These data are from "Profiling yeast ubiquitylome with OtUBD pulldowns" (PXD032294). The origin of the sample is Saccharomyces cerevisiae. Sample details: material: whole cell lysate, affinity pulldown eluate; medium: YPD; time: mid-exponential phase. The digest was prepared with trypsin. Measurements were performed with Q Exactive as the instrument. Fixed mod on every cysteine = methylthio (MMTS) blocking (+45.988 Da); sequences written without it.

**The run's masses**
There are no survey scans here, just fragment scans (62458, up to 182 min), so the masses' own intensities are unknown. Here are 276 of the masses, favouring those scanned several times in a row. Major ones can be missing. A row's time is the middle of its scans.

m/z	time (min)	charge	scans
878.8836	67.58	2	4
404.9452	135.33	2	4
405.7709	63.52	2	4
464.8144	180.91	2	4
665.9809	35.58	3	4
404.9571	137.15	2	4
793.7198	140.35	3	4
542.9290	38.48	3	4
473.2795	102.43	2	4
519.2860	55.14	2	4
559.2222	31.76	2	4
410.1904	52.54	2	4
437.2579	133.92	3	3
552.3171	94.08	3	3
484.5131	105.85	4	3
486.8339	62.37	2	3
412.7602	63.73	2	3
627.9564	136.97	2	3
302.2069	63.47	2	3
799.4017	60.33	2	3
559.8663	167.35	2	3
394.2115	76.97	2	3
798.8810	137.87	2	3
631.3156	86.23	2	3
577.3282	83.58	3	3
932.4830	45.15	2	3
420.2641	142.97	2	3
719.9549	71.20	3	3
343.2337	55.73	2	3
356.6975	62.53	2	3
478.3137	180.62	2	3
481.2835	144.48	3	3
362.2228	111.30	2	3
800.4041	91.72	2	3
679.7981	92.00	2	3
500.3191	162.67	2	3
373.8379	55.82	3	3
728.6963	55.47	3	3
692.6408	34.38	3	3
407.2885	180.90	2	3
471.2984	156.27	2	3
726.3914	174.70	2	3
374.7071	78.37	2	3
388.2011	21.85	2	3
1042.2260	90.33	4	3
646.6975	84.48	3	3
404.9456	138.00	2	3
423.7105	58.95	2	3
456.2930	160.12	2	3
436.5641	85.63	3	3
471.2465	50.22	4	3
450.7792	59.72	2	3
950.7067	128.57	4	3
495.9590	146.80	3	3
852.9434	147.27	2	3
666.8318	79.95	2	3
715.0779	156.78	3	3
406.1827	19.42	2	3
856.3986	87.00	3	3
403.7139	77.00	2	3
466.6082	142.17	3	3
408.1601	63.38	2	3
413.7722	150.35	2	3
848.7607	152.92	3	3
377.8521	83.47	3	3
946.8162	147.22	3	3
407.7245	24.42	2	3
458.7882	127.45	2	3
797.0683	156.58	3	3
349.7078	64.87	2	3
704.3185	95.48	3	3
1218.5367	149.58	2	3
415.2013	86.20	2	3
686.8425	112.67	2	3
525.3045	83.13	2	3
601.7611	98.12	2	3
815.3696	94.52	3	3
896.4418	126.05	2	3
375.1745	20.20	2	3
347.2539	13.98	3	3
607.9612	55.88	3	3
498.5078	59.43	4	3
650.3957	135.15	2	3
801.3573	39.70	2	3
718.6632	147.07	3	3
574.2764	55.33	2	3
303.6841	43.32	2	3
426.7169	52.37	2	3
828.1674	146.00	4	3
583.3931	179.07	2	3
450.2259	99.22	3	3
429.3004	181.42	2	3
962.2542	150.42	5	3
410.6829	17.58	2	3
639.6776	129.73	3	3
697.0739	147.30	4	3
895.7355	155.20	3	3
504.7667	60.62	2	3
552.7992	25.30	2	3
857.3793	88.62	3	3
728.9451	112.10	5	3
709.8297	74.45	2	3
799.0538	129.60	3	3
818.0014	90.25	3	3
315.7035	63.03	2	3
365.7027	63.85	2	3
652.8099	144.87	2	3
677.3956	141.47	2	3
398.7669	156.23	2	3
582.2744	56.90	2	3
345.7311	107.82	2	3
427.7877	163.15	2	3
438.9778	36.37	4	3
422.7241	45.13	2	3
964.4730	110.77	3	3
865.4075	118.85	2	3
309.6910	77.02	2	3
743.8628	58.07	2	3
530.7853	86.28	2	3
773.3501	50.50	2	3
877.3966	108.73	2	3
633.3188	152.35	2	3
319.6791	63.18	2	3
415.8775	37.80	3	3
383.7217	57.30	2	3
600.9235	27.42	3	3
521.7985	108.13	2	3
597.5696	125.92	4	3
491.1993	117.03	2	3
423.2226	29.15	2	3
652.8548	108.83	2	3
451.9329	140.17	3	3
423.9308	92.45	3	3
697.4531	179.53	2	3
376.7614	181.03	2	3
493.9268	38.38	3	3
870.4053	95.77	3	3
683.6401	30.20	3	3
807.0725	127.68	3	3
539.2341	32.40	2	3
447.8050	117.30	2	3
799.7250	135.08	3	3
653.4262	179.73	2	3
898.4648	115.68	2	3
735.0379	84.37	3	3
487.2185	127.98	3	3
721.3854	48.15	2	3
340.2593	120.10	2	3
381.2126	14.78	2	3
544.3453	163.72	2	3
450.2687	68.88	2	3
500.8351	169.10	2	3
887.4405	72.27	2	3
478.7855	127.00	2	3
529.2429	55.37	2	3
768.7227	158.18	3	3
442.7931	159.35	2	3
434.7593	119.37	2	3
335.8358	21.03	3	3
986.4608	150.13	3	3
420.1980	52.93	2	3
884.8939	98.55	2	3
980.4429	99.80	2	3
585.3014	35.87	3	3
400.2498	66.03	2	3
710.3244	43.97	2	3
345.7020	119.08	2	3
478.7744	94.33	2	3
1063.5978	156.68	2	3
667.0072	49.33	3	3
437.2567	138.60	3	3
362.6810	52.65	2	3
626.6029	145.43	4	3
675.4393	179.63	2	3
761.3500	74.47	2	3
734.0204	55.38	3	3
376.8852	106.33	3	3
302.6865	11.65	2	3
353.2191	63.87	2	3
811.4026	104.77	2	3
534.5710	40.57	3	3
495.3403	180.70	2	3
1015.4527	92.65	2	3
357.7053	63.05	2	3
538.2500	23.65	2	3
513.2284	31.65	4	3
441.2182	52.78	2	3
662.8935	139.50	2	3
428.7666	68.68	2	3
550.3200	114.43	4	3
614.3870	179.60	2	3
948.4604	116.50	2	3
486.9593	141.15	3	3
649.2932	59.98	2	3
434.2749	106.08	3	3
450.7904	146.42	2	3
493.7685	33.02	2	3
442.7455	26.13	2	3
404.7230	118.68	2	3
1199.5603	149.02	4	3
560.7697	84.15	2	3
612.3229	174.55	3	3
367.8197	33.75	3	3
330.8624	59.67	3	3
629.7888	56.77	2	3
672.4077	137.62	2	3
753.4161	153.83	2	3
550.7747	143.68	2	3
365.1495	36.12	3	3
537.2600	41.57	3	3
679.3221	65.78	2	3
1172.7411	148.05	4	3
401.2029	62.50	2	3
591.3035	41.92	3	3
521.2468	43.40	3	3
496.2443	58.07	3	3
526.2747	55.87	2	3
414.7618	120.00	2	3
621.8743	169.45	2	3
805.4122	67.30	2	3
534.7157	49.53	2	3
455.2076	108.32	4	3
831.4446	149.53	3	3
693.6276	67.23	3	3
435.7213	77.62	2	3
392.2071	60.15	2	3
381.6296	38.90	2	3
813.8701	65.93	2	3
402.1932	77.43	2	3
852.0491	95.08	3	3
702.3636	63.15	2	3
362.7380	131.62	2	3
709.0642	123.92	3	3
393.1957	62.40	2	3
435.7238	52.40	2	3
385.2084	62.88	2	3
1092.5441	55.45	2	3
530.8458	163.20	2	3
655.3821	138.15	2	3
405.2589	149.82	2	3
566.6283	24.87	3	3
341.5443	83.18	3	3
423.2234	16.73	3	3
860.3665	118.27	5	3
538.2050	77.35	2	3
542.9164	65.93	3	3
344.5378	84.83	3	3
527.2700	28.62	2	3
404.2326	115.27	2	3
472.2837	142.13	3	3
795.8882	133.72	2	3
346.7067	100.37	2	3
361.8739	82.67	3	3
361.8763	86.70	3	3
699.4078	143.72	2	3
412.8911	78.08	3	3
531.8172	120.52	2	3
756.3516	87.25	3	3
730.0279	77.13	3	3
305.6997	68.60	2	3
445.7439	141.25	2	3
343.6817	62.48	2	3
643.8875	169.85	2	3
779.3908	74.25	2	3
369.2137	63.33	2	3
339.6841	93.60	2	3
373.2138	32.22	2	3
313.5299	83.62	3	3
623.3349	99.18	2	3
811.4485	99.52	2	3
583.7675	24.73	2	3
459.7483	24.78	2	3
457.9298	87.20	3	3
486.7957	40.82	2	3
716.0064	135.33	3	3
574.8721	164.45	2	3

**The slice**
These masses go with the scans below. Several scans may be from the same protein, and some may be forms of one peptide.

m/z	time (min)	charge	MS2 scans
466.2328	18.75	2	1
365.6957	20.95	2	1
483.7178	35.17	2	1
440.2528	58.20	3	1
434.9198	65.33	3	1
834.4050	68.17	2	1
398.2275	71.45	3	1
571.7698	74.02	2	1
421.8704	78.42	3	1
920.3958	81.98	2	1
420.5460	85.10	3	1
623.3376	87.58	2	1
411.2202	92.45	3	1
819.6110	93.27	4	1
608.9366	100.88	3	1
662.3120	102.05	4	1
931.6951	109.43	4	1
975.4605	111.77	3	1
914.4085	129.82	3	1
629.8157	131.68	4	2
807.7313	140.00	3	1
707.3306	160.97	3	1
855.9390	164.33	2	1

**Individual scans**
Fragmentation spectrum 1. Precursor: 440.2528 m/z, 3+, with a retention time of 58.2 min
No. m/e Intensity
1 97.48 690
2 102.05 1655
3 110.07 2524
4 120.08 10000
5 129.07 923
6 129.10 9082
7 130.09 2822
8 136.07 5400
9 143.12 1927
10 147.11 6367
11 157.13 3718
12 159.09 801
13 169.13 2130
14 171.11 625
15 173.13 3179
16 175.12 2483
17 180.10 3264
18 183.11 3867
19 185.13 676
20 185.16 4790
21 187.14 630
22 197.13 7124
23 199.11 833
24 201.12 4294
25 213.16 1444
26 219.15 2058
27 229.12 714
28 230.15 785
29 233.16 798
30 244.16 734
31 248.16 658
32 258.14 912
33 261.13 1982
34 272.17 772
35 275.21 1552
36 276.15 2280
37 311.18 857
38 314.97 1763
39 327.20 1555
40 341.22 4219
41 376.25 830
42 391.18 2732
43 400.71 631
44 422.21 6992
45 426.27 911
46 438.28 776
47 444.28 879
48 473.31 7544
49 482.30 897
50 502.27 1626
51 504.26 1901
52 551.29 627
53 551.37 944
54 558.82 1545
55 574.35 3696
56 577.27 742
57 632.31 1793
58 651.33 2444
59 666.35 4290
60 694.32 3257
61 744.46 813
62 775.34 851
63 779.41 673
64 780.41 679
Candidate peptides:
* IM[Oxidation]LNSGITPTKK (almost certain)
From: Phospholipid-transporting ATPase DNF1 (DNF1, P32660)
Ion assignments:
| m/z | ion |
|---|---|
| 129.10 | y1-H2O |
| 130.09 | y1-NH3 |
| 147.11 | y1 |
| 197.13 | b2-CH4SO |
| 261.13 | b2 |
| 275.21 | y2 |
| 376.25 | y3 |
| 473.31 | y4 |
| 574.35 | y5 |
| 744.46 | y7 |

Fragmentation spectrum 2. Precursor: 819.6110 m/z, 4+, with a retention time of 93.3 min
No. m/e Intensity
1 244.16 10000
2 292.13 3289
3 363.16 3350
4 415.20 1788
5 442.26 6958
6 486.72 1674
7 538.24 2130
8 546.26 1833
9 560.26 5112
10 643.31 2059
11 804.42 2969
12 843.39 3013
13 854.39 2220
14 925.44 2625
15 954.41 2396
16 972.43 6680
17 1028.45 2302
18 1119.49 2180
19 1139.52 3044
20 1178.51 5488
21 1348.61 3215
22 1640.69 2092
Candidate peptides:
* NKREDAEEFTFNDDTEYDNHSFQPTPK isolated at M+1 (highly likely)
From: Phospholipid-transporting ATPase DNF1 (DNF1, P32660)
Ion assignments:
| m/z | ion |
|---|---|
| 244.16 | y2 |
| 363.16 | internal-TFN |
| 442.26 | y4 |
| 486.72 | b8^2 |
| 560.26 | b9^2 |
| 643.31 | b5 |
| 804.42 | y7 |
| 843.39 | b7 |
| 954.41 | y16^2 |
| 972.43 | b8 |
| 1119.49 | b9 |

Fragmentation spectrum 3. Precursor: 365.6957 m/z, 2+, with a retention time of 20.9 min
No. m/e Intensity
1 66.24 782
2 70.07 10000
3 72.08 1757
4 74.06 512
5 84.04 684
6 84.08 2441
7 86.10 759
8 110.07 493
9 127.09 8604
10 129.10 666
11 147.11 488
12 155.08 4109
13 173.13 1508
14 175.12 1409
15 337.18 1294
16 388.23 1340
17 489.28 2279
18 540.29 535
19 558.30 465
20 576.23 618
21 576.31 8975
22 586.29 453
Candidate peptides:
* GPSTNVR (almost certain)
From: Phospholipid-transporting ATPase DNF1 (DNF1, P32660)
Ion assignments:
| m/z | ion |
|---|---|
| 70.07 | imm P |
| 72.08 | imm V |
| 74.06 | imm T |
| 127.09 | a2 |
| 155.08 | b2 |
| 175.12 | y1 |
| 337.18 | y6^2 |
| 388.23 | y3 |
| 489.28 | y4 |
| 558.30 | y5-H2O |
| 576.31 | y5 |

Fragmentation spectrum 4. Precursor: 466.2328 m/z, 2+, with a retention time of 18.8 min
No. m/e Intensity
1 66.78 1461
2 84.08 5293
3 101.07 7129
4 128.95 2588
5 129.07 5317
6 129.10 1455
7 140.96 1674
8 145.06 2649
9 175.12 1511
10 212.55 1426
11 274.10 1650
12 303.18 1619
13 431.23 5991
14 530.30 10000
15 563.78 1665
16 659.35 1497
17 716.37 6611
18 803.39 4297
Candidate peptides:
* GASGEVQQR (almost certain)
From: Phospholipid-transporting ATPase DNF1 (DNF1, P32660)
Ion assignments:
| m/z | ion |
|---|---|
| 101.07 | a2 |
| 129.07 | b2 |
| 145.06 | internal-SG |
| 175.12 | y1 |
| 274.10 | internal-SGE |
| 303.18 | y2 |
| 431.23 | y3 |
| 530.30 | y4 |
| 659.35 | y5 |
| 716.37 | y6 |
| 803.39 | y7 |

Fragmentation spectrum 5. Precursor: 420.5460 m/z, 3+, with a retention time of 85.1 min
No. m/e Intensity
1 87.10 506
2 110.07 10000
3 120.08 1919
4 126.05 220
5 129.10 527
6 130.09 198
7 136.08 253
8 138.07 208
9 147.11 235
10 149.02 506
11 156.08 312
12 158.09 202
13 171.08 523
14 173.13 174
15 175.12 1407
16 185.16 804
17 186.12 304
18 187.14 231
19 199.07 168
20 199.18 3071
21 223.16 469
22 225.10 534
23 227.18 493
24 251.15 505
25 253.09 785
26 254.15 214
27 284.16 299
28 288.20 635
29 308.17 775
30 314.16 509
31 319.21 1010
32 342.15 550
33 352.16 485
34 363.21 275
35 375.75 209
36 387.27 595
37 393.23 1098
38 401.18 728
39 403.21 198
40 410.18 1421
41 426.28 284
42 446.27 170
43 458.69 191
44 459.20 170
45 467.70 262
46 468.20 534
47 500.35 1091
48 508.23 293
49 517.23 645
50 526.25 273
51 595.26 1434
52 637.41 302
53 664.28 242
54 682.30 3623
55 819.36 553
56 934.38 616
Candidate peptides:
* LIVDHSCALSR (almost certain)
From: Membrane-anchored lipid-binding protein YSP2 (YSP2, Q06681)
Ion assignments:
| m/z | ion |
|---|---|
| 110.07 | imm H |
| 158.09 | y1-NH3 |
| 175.12 | y1 |
| 199.18 | a2 |
| 225.10 | internal-HS |
| 227.18 | b2 |
| 253.09 | internal-DH |
| 352.16 | internal-VDH |
| 401.18 | y7-H2O^2 |
| 410.18 | y7^2 |
| 446.27 | y4 |
| 458.69 | y8-H2O^2 |
| 467.70 | y8^2 |
| 508.23 | y9-H2O^2 |
| 517.23 | y9^2 |
| 595.26 | y5 |
| 664.28 | y6-H2O |
| 682.30 | y6 |
| 819.36 | y7 |
| 934.38 | y8 |

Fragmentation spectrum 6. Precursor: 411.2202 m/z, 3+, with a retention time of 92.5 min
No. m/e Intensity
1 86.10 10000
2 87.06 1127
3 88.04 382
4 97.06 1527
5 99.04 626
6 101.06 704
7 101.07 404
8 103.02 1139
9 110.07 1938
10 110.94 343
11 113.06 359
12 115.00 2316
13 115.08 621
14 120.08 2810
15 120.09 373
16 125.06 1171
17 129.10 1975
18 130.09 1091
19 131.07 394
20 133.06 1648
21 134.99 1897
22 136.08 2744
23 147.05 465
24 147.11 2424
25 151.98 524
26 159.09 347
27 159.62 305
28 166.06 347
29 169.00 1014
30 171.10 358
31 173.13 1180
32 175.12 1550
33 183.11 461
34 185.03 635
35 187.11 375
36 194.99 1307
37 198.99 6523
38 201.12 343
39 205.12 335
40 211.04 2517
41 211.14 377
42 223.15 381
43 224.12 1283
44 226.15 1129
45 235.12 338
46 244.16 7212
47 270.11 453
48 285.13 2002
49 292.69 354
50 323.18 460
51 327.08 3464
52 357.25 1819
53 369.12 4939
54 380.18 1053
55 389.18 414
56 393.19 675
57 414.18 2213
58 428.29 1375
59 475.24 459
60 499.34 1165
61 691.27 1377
Candidate peptides:
* FHEYNLALPK (almost certain)
From: Vacuolar basic amino acid transporter 1 (VBA1, Q04301)
Ion assignments:
| m/z | ion |
|---|---|
| 86.10 | imm L/I |
| 87.06 | imm N |
| 110.07 | imm H |
| 120.08 | imm F |
| 129.10 | y1-H2O |
| 130.09 | y1-NH3 |
| 136.08 | imm Y |
| 147.11 | y1 |
| 211.14 | internal-LP |
| 226.15 | y2-H2O |
| 244.16 | y2 |
| 285.13 | b2 |
| 357.25 | y3 |
| 414.18 | b3 |
| 428.29 | y4 |
| 691.27 | b5 |

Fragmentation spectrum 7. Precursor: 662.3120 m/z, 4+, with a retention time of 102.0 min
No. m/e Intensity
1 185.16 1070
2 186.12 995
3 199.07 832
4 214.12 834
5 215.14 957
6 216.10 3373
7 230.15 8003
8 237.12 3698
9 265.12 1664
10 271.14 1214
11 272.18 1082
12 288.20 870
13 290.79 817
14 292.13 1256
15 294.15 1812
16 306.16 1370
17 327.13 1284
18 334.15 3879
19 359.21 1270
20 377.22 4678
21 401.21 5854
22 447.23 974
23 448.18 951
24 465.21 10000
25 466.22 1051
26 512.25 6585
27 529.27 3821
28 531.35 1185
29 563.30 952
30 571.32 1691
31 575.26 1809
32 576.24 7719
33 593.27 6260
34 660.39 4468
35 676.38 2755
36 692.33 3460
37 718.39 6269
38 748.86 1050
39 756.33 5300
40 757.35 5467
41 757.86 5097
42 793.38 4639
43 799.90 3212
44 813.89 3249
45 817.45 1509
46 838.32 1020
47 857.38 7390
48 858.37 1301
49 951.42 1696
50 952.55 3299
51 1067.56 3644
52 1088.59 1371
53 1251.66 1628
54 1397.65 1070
Candidate peptides:
* TKFWIESEGPHSNLYTYQGNM[Oxidation]K (almost certain)
From: Phospholipid-transporting ATPase DNF1 (DNF1, P32660)
Ion assignments:
| m/z | ion |
|---|---|
| 230.15 | b2 |
| 237.12 | internal-YT-CO |
| 265.12 | internal-YT |
| 292.13 | internal-YQ |
| 294.15 | y2 |
| 306.16 | internal-FW-CO |
| 334.15 | internal-FW |
| 359.21 | b3-H2O |
| 377.22 | b3 |
| 401.21 | y4-CH4SO |
| 448.18 | y4-NH3 |
| 465.21 | y4 |
| 529.27 | y5-CH4SO |
| 563.30 | b4 |
| 576.24 | y5-NH3 |
| 593.27 | y5 |
| 676.38 | b5 |
| 692.33 | y6-CH4SO |
| 748.86 | b13-NH3^2 |
| 756.33 | y6 |
| 757.35 | b13^2 |
| 793.38 | y7-CH4SO |
| 813.89 | b14^2 |
| 857.38 | y7 |

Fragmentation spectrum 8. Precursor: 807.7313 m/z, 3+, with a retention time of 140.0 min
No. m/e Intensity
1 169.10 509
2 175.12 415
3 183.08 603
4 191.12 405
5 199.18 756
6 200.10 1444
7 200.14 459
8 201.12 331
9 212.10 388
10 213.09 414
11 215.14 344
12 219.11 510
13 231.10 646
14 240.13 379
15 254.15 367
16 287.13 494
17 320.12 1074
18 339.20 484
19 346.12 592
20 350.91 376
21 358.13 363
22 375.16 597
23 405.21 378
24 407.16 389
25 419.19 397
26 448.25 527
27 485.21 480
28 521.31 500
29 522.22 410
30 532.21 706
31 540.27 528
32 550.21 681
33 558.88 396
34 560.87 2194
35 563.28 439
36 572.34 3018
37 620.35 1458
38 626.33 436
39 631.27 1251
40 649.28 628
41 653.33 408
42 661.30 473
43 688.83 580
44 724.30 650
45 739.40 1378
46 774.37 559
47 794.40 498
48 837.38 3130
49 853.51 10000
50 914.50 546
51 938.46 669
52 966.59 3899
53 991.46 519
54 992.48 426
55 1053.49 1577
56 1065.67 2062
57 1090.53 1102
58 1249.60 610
Candidate peptides:
* ARTS[Phospho]LDLPGVTNAASLIGTQQNN (more likely than not)
* ART[Phospho]SLDLPGVTNAASLIGTQQNN (less likely)
These differ only in where the modification sits.
From: Phospholipid-transporting ATPase DNF1 (DNF1, P32660)
Ion assignments, taking the likeliest candidate:
| m/z | ion |
|---|---|
| 358.13 | y3-NH3 |
| 375.16 | y3 |
| 419.19 | b7^2 |
| 485.21 | y4-H2O |
| 626.33 | b6-H3PO4 |
| 661.30 | y6 |
| 688.83 | b13^2 |
| 724.30 | b6 |
| 739.40 | b7-H3PO4 |
| 774.37 | y7 |
| 837.38 | b7 |
| 991.46 | b9 |
| 1090.53 | b10 |

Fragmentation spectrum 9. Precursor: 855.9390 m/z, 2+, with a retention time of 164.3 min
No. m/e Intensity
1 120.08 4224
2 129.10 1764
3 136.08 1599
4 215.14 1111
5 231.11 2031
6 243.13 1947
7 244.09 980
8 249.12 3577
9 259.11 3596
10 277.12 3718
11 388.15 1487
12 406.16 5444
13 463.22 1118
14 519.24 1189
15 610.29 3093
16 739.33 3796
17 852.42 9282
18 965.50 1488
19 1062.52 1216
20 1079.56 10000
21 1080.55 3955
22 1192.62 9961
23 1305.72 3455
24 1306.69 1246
Candidate peptides:
* EFEILNILEFNSSR (almost certain)
From: Phospholipid-transporting ATPase DNF1 (DNF1, P32660)
Ion assignments:
| m/z | ion |
|---|---|
| 120.08 | imm F |
| 215.14 | internal-EI-CO |
| 243.13 | internal-EI |
| 249.12 | a2 |
| 259.11 | b2-H2O |
| 277.12 | b2 |
| 388.15 | b3-H2O |
| 406.16 | b3 |
| 463.22 | y4 |
| 519.24 | b4 |
| 610.29 | y5 |
| 739.33 | y6 |
| 852.42 | y7 |
| 965.50 | y8 |
| 1062.52 | y9-NH3 |
| 1192.62 | y10 |
| 1305.72 | y11 |

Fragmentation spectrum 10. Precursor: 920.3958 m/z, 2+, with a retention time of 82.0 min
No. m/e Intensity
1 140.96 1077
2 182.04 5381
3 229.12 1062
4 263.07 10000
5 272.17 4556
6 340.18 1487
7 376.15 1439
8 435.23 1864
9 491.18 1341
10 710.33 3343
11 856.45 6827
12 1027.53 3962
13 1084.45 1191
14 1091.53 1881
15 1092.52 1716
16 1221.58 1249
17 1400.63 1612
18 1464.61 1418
Candidate peptides:
* DM[Oxidation]IDEEGNPIM[Oxidation]QYPR (almost certain)
From: Phospholipid-transporting ATPase DNF1 (DNF1, P32660)
Ion assignments:
| m/z | ion |
|---|---|
| 229.12 | internal-ID |
| 263.07 | b2 |
| 272.17 | y2 |
| 376.15 | b3 |
| 435.23 | y3 |
| 491.18 | b4 |
| 710.33 | y5 |
| 1027.53 | y9-CH4SO |
| 1091.53 | y9 |
| 1400.63 | y12-CH4SO |
| 1464.61 | y12 |

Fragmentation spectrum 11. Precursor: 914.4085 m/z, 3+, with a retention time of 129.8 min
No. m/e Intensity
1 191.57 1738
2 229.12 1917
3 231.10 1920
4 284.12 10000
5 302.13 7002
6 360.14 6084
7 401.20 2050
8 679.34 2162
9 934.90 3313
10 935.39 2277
Candidate peptides:
* DSVVTEEIPMTFMHGEDGSPSGYQK (about even)
From: Phospholipid-transporting ATPase DNF1 (DNF1, P32660), if the peptide is right
Ion assignments:
| m/z | ion |
|---|---|
| 231.10 | internal-TE |
| 284.12 | b3-H2O |
| 302.13 | b3 |
| 360.14 | internal-TEE |
| 401.20 | b4 |
| 679.34 | y6 |
| 934.90 | y17^2 |

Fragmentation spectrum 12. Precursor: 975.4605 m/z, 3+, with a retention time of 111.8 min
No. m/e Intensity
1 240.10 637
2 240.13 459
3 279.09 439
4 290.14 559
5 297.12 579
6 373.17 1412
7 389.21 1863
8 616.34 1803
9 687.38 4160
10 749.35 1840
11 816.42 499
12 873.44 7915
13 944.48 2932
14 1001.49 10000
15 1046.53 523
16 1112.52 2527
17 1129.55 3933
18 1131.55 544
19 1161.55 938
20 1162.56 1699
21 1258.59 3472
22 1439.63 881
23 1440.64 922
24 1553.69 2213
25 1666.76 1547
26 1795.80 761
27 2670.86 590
Candidate peptides:
* VSADYGRPSLDYDNLEQGAGEANIVDR (almost certain)
From: Phospholipid-transporting ATPase DNF1 (DNF1, P32660)
Ion assignments:
| m/z | ion |
|---|---|
| 240.13 | b3-H2O |
| 279.09 | internal-DY |
| 290.14 | y2 |
| 373.17 | b4 |
| 389.21 | y3 |
| 616.34 | y5 |
| 687.38 | y6 |
| 749.35 | b7 |
| 816.42 | y7 |
| 873.44 | y8 |
| 944.48 | y9 |
| 1001.49 | y10 |
| 1046.53 | b10 |
| 1112.52 | y11-NH3 |
| 1129.55 | y11 |
| 1161.55 | b11 |
| 1258.59 | y12 |
| 1439.63 | b13 |
| 1440.64 | b13 M+1 |
| 1553.69 | b14 |
| 1666.76 | b15 |
| 1795.80 | b16 |

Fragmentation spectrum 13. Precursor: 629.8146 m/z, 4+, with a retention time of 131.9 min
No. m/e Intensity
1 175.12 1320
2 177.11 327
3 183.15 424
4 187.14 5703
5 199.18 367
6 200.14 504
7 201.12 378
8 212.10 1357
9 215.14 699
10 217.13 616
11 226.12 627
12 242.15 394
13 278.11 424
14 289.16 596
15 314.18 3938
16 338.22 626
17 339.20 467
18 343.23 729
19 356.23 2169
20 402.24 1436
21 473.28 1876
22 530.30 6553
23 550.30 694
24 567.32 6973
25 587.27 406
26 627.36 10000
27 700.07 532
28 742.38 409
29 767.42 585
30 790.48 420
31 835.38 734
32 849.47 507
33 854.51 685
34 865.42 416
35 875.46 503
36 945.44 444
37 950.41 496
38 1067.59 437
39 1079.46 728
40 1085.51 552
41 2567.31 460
Candidate peptides:
* KNIPNPFEDFTKDDIDPGAINR (highly likely)
From: Phospholipid-transporting ATPase DNF1 (DNF1, P32660)
Ion assignments:
| m/z | ion |
|---|---|
| 175.12 | y1 |
| 212.10 | internal-PN |
| 226.12 | b2-NH3 |
| 242.15 | internal-GAI |
| 289.16 | y2 |
| 314.18 | y6^2 |
| 338.22 | b3-H2O |
| 339.20 | b3-NH3 |
| 356.23 | b3 |
| 402.24 | y3 |
| 473.28 | y4 |
| 530.30 | y5 |
| 550.30 | b5-NH3 |
| 567.32 | b5 |
| 627.36 | y6 |
| 742.38 | y7 |
| 945.44 | b16^2 |

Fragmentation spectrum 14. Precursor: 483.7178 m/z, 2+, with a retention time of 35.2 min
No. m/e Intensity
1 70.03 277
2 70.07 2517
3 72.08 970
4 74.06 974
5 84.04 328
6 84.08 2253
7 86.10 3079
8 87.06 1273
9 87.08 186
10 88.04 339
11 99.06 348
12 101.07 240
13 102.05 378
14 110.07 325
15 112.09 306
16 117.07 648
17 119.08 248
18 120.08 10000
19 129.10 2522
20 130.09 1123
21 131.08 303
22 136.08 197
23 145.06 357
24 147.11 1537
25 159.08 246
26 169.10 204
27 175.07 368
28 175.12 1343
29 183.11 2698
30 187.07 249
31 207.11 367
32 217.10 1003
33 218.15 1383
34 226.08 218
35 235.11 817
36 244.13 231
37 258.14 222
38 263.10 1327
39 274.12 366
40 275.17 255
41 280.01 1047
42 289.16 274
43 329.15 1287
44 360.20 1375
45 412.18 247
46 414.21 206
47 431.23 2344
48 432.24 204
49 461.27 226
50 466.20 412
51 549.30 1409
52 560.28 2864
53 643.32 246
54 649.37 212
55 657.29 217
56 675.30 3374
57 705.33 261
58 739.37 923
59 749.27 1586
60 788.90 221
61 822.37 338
Candidate peptides:
* GSFDEAANR (almost certain)
From: ADP-ribosylation factor GTPase-activating protein GLO3 (GLO3, P38682)
Ion assignments:
| m/z | ion |
|---|---|
| 84.04 | imm E-H2O |
| 87.06 | imm N |
| 88.04 | imm D |
| 102.05 | imm E |
| 112.09 | imm R-NH3 |
| 117.07 | a2 |
| 120.08 | imm F |
| 145.06 | b2 |
| 175.12 | y1 |
| 207.11 | internal-SF-CO |
| 217.10 | internal-SF-H2O |
| 235.11 | internal-SF |
| 263.10 | internal-FD |
| 274.12 | b3-H2O |
| 289.16 | y2 |
| 329.15 | y6-H2O^2 |
| 360.20 | y3 |
| 414.21 | y4-NH3 |
| 431.23 | y4 |
| 560.28 | y5 |
| 657.29 | y6-H2O |
| 675.30 | y6 |
| 822.37 | y7 |

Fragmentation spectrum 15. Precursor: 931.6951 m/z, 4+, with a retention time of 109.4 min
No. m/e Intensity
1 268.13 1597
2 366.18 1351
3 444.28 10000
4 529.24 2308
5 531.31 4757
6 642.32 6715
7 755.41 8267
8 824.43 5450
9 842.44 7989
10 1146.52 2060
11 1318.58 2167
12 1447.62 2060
Candidate peptides:
* HLDYLLSPTSGPASDKHTQVEEGDDEEELSPLSK (highly likely)
From: Membrane-anchored lipid-binding protein YSP2 (YSP2, Q06681)
Ion assignments:
| m/z | ion |
|---|---|
| 366.18 | b3 |
| 444.28 | y4 |
| 529.24 | b4 |
| 531.31 | y5 |
| 642.32 | b5 |
| 755.41 | b6 |
| 824.43 | b7-H2O |
| 842.44 | b7 |
| 1447.62 | y13 |

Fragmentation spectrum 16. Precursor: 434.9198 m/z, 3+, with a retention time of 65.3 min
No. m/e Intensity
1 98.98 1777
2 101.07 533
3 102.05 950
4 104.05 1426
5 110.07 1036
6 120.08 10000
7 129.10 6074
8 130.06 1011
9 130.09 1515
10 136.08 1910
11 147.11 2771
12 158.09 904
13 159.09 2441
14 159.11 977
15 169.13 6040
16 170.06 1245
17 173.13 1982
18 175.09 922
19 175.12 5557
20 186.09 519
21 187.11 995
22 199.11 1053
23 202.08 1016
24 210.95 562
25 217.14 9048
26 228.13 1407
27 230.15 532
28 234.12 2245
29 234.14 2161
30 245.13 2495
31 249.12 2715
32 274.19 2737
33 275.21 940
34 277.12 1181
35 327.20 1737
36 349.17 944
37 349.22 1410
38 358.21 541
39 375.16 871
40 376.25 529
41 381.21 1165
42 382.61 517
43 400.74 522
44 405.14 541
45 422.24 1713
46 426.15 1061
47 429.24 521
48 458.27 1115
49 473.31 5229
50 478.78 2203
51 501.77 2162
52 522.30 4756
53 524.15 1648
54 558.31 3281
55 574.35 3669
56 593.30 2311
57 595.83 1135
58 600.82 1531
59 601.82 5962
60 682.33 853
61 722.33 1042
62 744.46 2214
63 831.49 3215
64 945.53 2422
Relative to scan 1, the neutral mass is about 16.00 Da lighter. Recurring here: scan 1's y1, y2, y3, y4, y5 and y7. Moved by the same mass: that scan's b2 to 245.13.
Candidate peptides:
* IMLNSGITPTKK (almost certain)
From: Phospholipid-transporting ATPase DNF1 (DNF1, P32660)
Ion assignments:
| m/z | ion |
|---|---|
| 104.05 | imm M |
| 129.10 | y1-H2O |
| 130.09 | y1-NH3 |
| 147.11 | y1 |
| 217.14 | a2 |
| 245.13 | b2 |
| 275.21 | y2 |
| 327.20 | internal-PTK |
| 358.21 | b3 |
| 376.25 | y3 |
| 429.24 | precursor-NH3^3 |
| 473.31 | y4 |
| 574.35 | y5 |
| 744.46 | y7 |
| 831.49 | y8 |
| 945.53 | y9 |

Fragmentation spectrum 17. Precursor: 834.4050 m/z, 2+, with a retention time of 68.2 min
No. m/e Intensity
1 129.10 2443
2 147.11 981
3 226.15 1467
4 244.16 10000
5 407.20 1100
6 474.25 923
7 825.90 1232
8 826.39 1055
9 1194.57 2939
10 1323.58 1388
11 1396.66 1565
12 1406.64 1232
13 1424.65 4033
Candidate peptides:
* YSRPQVSFNDETPK (highly likely)
From: Phospholipid-transporting ATPase DNF1 (DNF1, P32660)
Ion assignments:
| m/z | ion |
|---|---|
| 129.10 | y1-H2O |
| 147.11 | y1 |
| 226.15 | y2-H2O |
| 244.16 | y2 |
| 407.20 | b3 |
| 474.25 | y4 |
| 825.90 | precursor-NH3^2 |
| 1194.57 | b10 |
| 1323.58 | b11 |
| 1406.64 | b12-H2O |
| 1424.65 | b12 |

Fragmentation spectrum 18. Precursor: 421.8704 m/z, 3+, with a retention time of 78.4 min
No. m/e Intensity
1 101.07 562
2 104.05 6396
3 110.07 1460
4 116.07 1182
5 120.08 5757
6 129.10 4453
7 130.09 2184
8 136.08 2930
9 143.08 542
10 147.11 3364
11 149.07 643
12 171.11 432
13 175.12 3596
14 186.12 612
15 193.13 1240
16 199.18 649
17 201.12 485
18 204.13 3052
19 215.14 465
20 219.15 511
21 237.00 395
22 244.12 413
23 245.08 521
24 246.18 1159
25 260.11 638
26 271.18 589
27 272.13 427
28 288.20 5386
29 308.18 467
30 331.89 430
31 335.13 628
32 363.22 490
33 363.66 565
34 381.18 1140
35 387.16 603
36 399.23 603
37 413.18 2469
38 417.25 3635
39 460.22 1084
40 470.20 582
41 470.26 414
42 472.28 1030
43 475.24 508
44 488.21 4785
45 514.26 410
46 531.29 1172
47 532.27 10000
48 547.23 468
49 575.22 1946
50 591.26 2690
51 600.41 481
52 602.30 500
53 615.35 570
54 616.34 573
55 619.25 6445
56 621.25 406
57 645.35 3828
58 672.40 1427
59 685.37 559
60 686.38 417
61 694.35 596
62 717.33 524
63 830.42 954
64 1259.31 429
Candidate peptides:
* DRDTMIDELR (almost certain)
From: Phospholipid-transporting ATPase DNF1 (DNF1, P32660)
Ion assignments:
| m/z | ion |
|---|---|
| 104.05 | imm M |
| 175.12 | y1 |
| 245.08 | internal-DE |
| 271.18 | y2-NH3 |
| 272.13 | b2 |
| 288.20 | y2 |
| 387.16 | b3 |
| 399.23 | y3-H2O |
| 417.25 | y3 |
| 460.22 | a4 |
| 470.20 | b4-H2O |
| 488.21 | b4 |
| 514.26 | y4-H2O |
| 532.27 | y4 |
| 591.26 | a5 |
| 619.25 | b5 |
| 645.35 | y5 |

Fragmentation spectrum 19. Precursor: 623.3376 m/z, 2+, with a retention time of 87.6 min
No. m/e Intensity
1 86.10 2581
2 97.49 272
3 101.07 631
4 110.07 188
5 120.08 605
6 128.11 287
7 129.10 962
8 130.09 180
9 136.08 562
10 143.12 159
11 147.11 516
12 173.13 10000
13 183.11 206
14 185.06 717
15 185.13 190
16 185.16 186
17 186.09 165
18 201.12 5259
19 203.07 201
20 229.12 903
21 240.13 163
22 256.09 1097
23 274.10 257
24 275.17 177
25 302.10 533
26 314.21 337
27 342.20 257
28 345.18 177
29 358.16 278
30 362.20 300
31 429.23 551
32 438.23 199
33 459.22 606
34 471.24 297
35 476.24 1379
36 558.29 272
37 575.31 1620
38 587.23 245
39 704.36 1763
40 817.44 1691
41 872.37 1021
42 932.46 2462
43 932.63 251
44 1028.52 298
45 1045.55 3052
Candidate peptides:
* TVLDLEVNNTK (almost certain)
From: Phospholipid-transporting ATPase DNF1 (DNF1, P32660)
Ion assignments:
| m/z | ion |
|---|---|
| 86.10 | imm L/I |
| 129.10 | y1-H2O |
| 130.09 | y1-NH3 |
| 147.11 | y1 |
| 173.13 | a2 |
| 183.11 | b2-H2O |
| 201.12 | b2 |
| 229.12 | internal-LD |
| 314.21 | b3 |
| 342.20 | internal-LDL |
| 345.18 | y3-NH3 |
| 358.16 | internal-DLE |
| 362.20 | y3 |
| 429.23 | b4 |
| 459.22 | y4-NH3 |
| 471.24 | internal-LDLE |
| 476.24 | y4 |
| 558.29 | y5-NH3 |
| 575.31 | y5 |
| 704.36 | y6 |
| 817.44 | y7 |
| 932.46 | y8 |
| 1028.52 | y9-NH3 |
| 1045.55 | y9 |

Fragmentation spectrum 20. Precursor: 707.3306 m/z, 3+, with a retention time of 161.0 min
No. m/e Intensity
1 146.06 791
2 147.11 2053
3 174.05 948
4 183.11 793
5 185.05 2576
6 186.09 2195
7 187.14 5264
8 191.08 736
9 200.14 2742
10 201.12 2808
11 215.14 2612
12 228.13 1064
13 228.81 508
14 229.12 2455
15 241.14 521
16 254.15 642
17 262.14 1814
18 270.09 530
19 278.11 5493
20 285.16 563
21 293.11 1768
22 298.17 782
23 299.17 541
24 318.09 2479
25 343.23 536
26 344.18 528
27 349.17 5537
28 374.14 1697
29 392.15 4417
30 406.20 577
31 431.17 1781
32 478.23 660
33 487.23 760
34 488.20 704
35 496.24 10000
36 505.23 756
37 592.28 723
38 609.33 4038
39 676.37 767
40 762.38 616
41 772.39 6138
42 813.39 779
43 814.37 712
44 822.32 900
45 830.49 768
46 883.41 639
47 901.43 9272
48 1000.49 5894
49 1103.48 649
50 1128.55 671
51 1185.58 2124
Candidate peptides:
* SW[Trp->Kynurenin]NISDDLGQVEYIFSDK (highly likely)
From: Phospholipid-transporting ATPase DNF1 (DNF1, P32660)
Ion assignments:
| m/z | ion |
|---|---|
| 147.11 | y1 |
| 183.11 | internal-IS-H2O |
| 186.09 | internal-GQ |
| 200.14 | internal-NI-CO |
| 201.12 | internal-IS |
| 228.13 | internal-NI |
| 229.12 | internal-DL |
| 262.14 | y2 |
| 278.11 | b2 |
| 285.16 | internal-GQV |
| 293.11 | internal-EY |
| 299.17 | internal-LGQ |
| 318.09 | internal-SDD |
| 349.17 | y3 |
| 374.14 | b3-H2O |
| 392.15 | b3 |
| 406.20 | internal-EYI |
| 431.17 | internal-ISDD |
| 478.23 | y4-H2O |
| 487.23 | b4-H2O |
| 496.24 | y4 |
| 505.23 | b4 |
| 592.28 | b5 |
| 609.33 | y5 |
| 772.39 | y6 |
| 822.32 | b7 |
| 883.41 | y7-H2O |
| 901.43 | y7 |
| 1000.49 | y8 |
| 1103.48 | b10-NH3 |
| 1128.55 | y9 |
| 1185.58 | y10 |

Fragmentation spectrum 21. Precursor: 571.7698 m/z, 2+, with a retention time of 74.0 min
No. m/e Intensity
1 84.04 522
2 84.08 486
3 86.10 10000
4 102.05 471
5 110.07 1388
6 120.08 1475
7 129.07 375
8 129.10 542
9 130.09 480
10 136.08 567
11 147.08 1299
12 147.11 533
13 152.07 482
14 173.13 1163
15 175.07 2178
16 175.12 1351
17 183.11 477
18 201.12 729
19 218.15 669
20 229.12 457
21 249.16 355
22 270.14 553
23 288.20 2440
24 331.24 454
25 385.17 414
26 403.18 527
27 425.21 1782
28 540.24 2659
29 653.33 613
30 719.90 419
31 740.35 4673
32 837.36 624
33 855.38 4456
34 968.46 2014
Candidate peptides:
* SSLDSIDSYR (almost certain)
From: Phospholipid-transporting ATPase DNF1 (DNF1, P32660)
Ion assignments:
| m/z | ion |
|---|---|
| 86.10 | imm L/I |
| 136.08 | imm Y |
| 147.08 | a2 |
| 173.13 | internal-SL-CO |
| 175.07 | b2 |
| 175.12 | y1 |
| 183.11 | internal-SL-H2O |
| 201.12 | internal-SL |
| 229.12 | internal-LD |
| 270.14 | b3-H2O |
| 385.17 | b4-H2O |
| 403.18 | b4 |
| 425.21 | y3 |
| 540.24 | y4 |
| 653.33 | y5 |
| 740.35 | y6 |
| 837.36 | y7-H2O |
| 855.38 | y7 |
| 968.46 | y8 |

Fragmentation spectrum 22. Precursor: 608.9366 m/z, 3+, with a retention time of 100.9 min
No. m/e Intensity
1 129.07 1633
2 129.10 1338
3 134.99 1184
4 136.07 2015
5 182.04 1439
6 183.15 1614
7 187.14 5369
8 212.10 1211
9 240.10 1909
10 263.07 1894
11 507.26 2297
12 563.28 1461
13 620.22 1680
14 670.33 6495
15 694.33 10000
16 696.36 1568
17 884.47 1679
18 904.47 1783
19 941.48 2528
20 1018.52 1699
Candidate peptides:
* DM[Oxidation]IDEEGNPIMQYPR isolated at M+1 (highly likely)
From: Phospholipid-transporting ATPase DNF1 (DNF1, P32660)
Ion assignments:
| m/z | ion |
|---|---|
| 136.07 | imm Y |
| 212.10 | internal-NP |
| 263.07 | b2 |
| 563.28 | y4 |
| 620.22 | b5 |
| 694.33 | y5 |
| 904.47 | y7 |
| 1018.52 | y8 |

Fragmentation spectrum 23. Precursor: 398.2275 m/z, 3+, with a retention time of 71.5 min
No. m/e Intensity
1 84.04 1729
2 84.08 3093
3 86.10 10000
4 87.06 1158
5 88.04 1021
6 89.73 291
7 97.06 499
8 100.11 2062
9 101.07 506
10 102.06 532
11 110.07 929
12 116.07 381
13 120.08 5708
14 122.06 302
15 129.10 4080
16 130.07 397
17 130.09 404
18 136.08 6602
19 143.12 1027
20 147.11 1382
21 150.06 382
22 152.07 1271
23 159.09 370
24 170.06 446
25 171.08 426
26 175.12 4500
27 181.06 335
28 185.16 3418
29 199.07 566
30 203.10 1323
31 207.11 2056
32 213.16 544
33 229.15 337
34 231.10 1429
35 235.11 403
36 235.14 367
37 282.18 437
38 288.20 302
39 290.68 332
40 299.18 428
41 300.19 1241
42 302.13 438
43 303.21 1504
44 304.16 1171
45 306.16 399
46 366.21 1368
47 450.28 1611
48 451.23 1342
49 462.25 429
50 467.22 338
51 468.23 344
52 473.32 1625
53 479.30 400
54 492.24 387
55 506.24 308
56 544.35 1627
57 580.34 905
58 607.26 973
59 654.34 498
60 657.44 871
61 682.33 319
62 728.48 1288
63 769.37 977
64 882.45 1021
Candidate peptides:
* AYTEALAGLRK (almost certain)
From: Phospholipid-transporting ATPase DNF1 (DNF1, P32660) (or a close relative)
Ion assignments:
| m/z | ion |
|---|---|
| 84.04 | imm E-H2O |
| 84.08 | imm K-NH3 |
| 86.10 | imm L/I |
| 102.06 | imm E |
| 129.10 | y1-H2O |
| 130.09 | y1-NH3 |
| 136.08 | imm Y |
| 147.11 | y1 |
| 207.11 | a2 |
| 235.11 | b2 |
| 302.13 | internal-TEA |
| 303.21 | y2 |
| 473.32 | y4 |
| 544.35 | y5 |
| 657.44 | y6 |
| 728.48 | y7 |

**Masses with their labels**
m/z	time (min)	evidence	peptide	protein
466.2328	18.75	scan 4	GASGEVQQR	DNF1
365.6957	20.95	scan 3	GPSTNVR	DNF1
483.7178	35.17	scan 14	GSFDEAANR	GLO3
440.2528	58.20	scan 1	IM[Oxidation]LNSGITPTKK	DNF1
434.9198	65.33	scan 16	IMLNSGITPTKK	DNF1
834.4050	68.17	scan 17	YSRPQVSFNDETPK	DNF1
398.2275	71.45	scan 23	AYTEALAGLRK	DNF1 (or a close relative)
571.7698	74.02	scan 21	SSLDSIDSYR	DNF1
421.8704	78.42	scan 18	DRDTMIDELR	DNF1
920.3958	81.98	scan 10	DM[Oxidation]IDEEGNPIM[Oxidation]QYPR	DNF1
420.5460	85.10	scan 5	LIVDHSCALSR	YSP2
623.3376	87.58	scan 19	TVLDLEVNNTK	DNF1
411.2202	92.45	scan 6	FHEYNLALPK	VBA1
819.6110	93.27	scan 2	NKREDAEEFTFNDDTEYDNHSFQPTPK isolated at M+1	DNF1
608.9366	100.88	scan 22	DM[Oxidation]IDEEGNPIMQYPR isolated at M+1	DNF1
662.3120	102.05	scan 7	TKFWIESEGPHSNLYTYQGNM[Oxidation]K	DNF1
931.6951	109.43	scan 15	HLDYLLSPTSGPASDKHTQVEEGDDEEELSPLSK	YSP2
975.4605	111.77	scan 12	VSADYGRPSLDYDNLEQGAGEANIVDR	DNF1
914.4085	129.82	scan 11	DSVVTEEIPMTFMHGEDGSPSGYQK (uncertain)	DNF1, if the peptide is right
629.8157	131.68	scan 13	KNIPNPFEDFTKDDIDPGAINR	DNF1
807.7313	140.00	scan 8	ARTS[Phospho]LDLPGVTNAASLIGTQQNN (site uncertain)	DNF1
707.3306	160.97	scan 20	SW[Trp->Kynurenin]NISDDLGQVEYIFSDK	DNF1
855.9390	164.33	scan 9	EFEILNILEFNSSR	DNF1

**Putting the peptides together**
- Scans 1, 2, 3, 4, 7, 8, 9, 10, 12, 13, 16, 17, 18, 19, 20, 21, 22 and 23: 16 peptides of Phospholipid-transporting ATPase DNF1 (DNF1, P32660). These scans cover residues 47-87, 142-163, 179-193, 266-276, 347-383, 465-486, 531-542, 651-668, 692-702, 722-731, 757-765, 833-846, 1518-1524 and 1549-1571 of its 1571 residues. 1 of the peptides could also come from a close relative. Scan 11 may belong here too.
- Scans 5 and 15: 2 peptides of Membrane-anchored lipid-binding protein YSP2 (YSP2, Q06681). These scans cover residues 330-363 and 664-674 of its 1438 residues.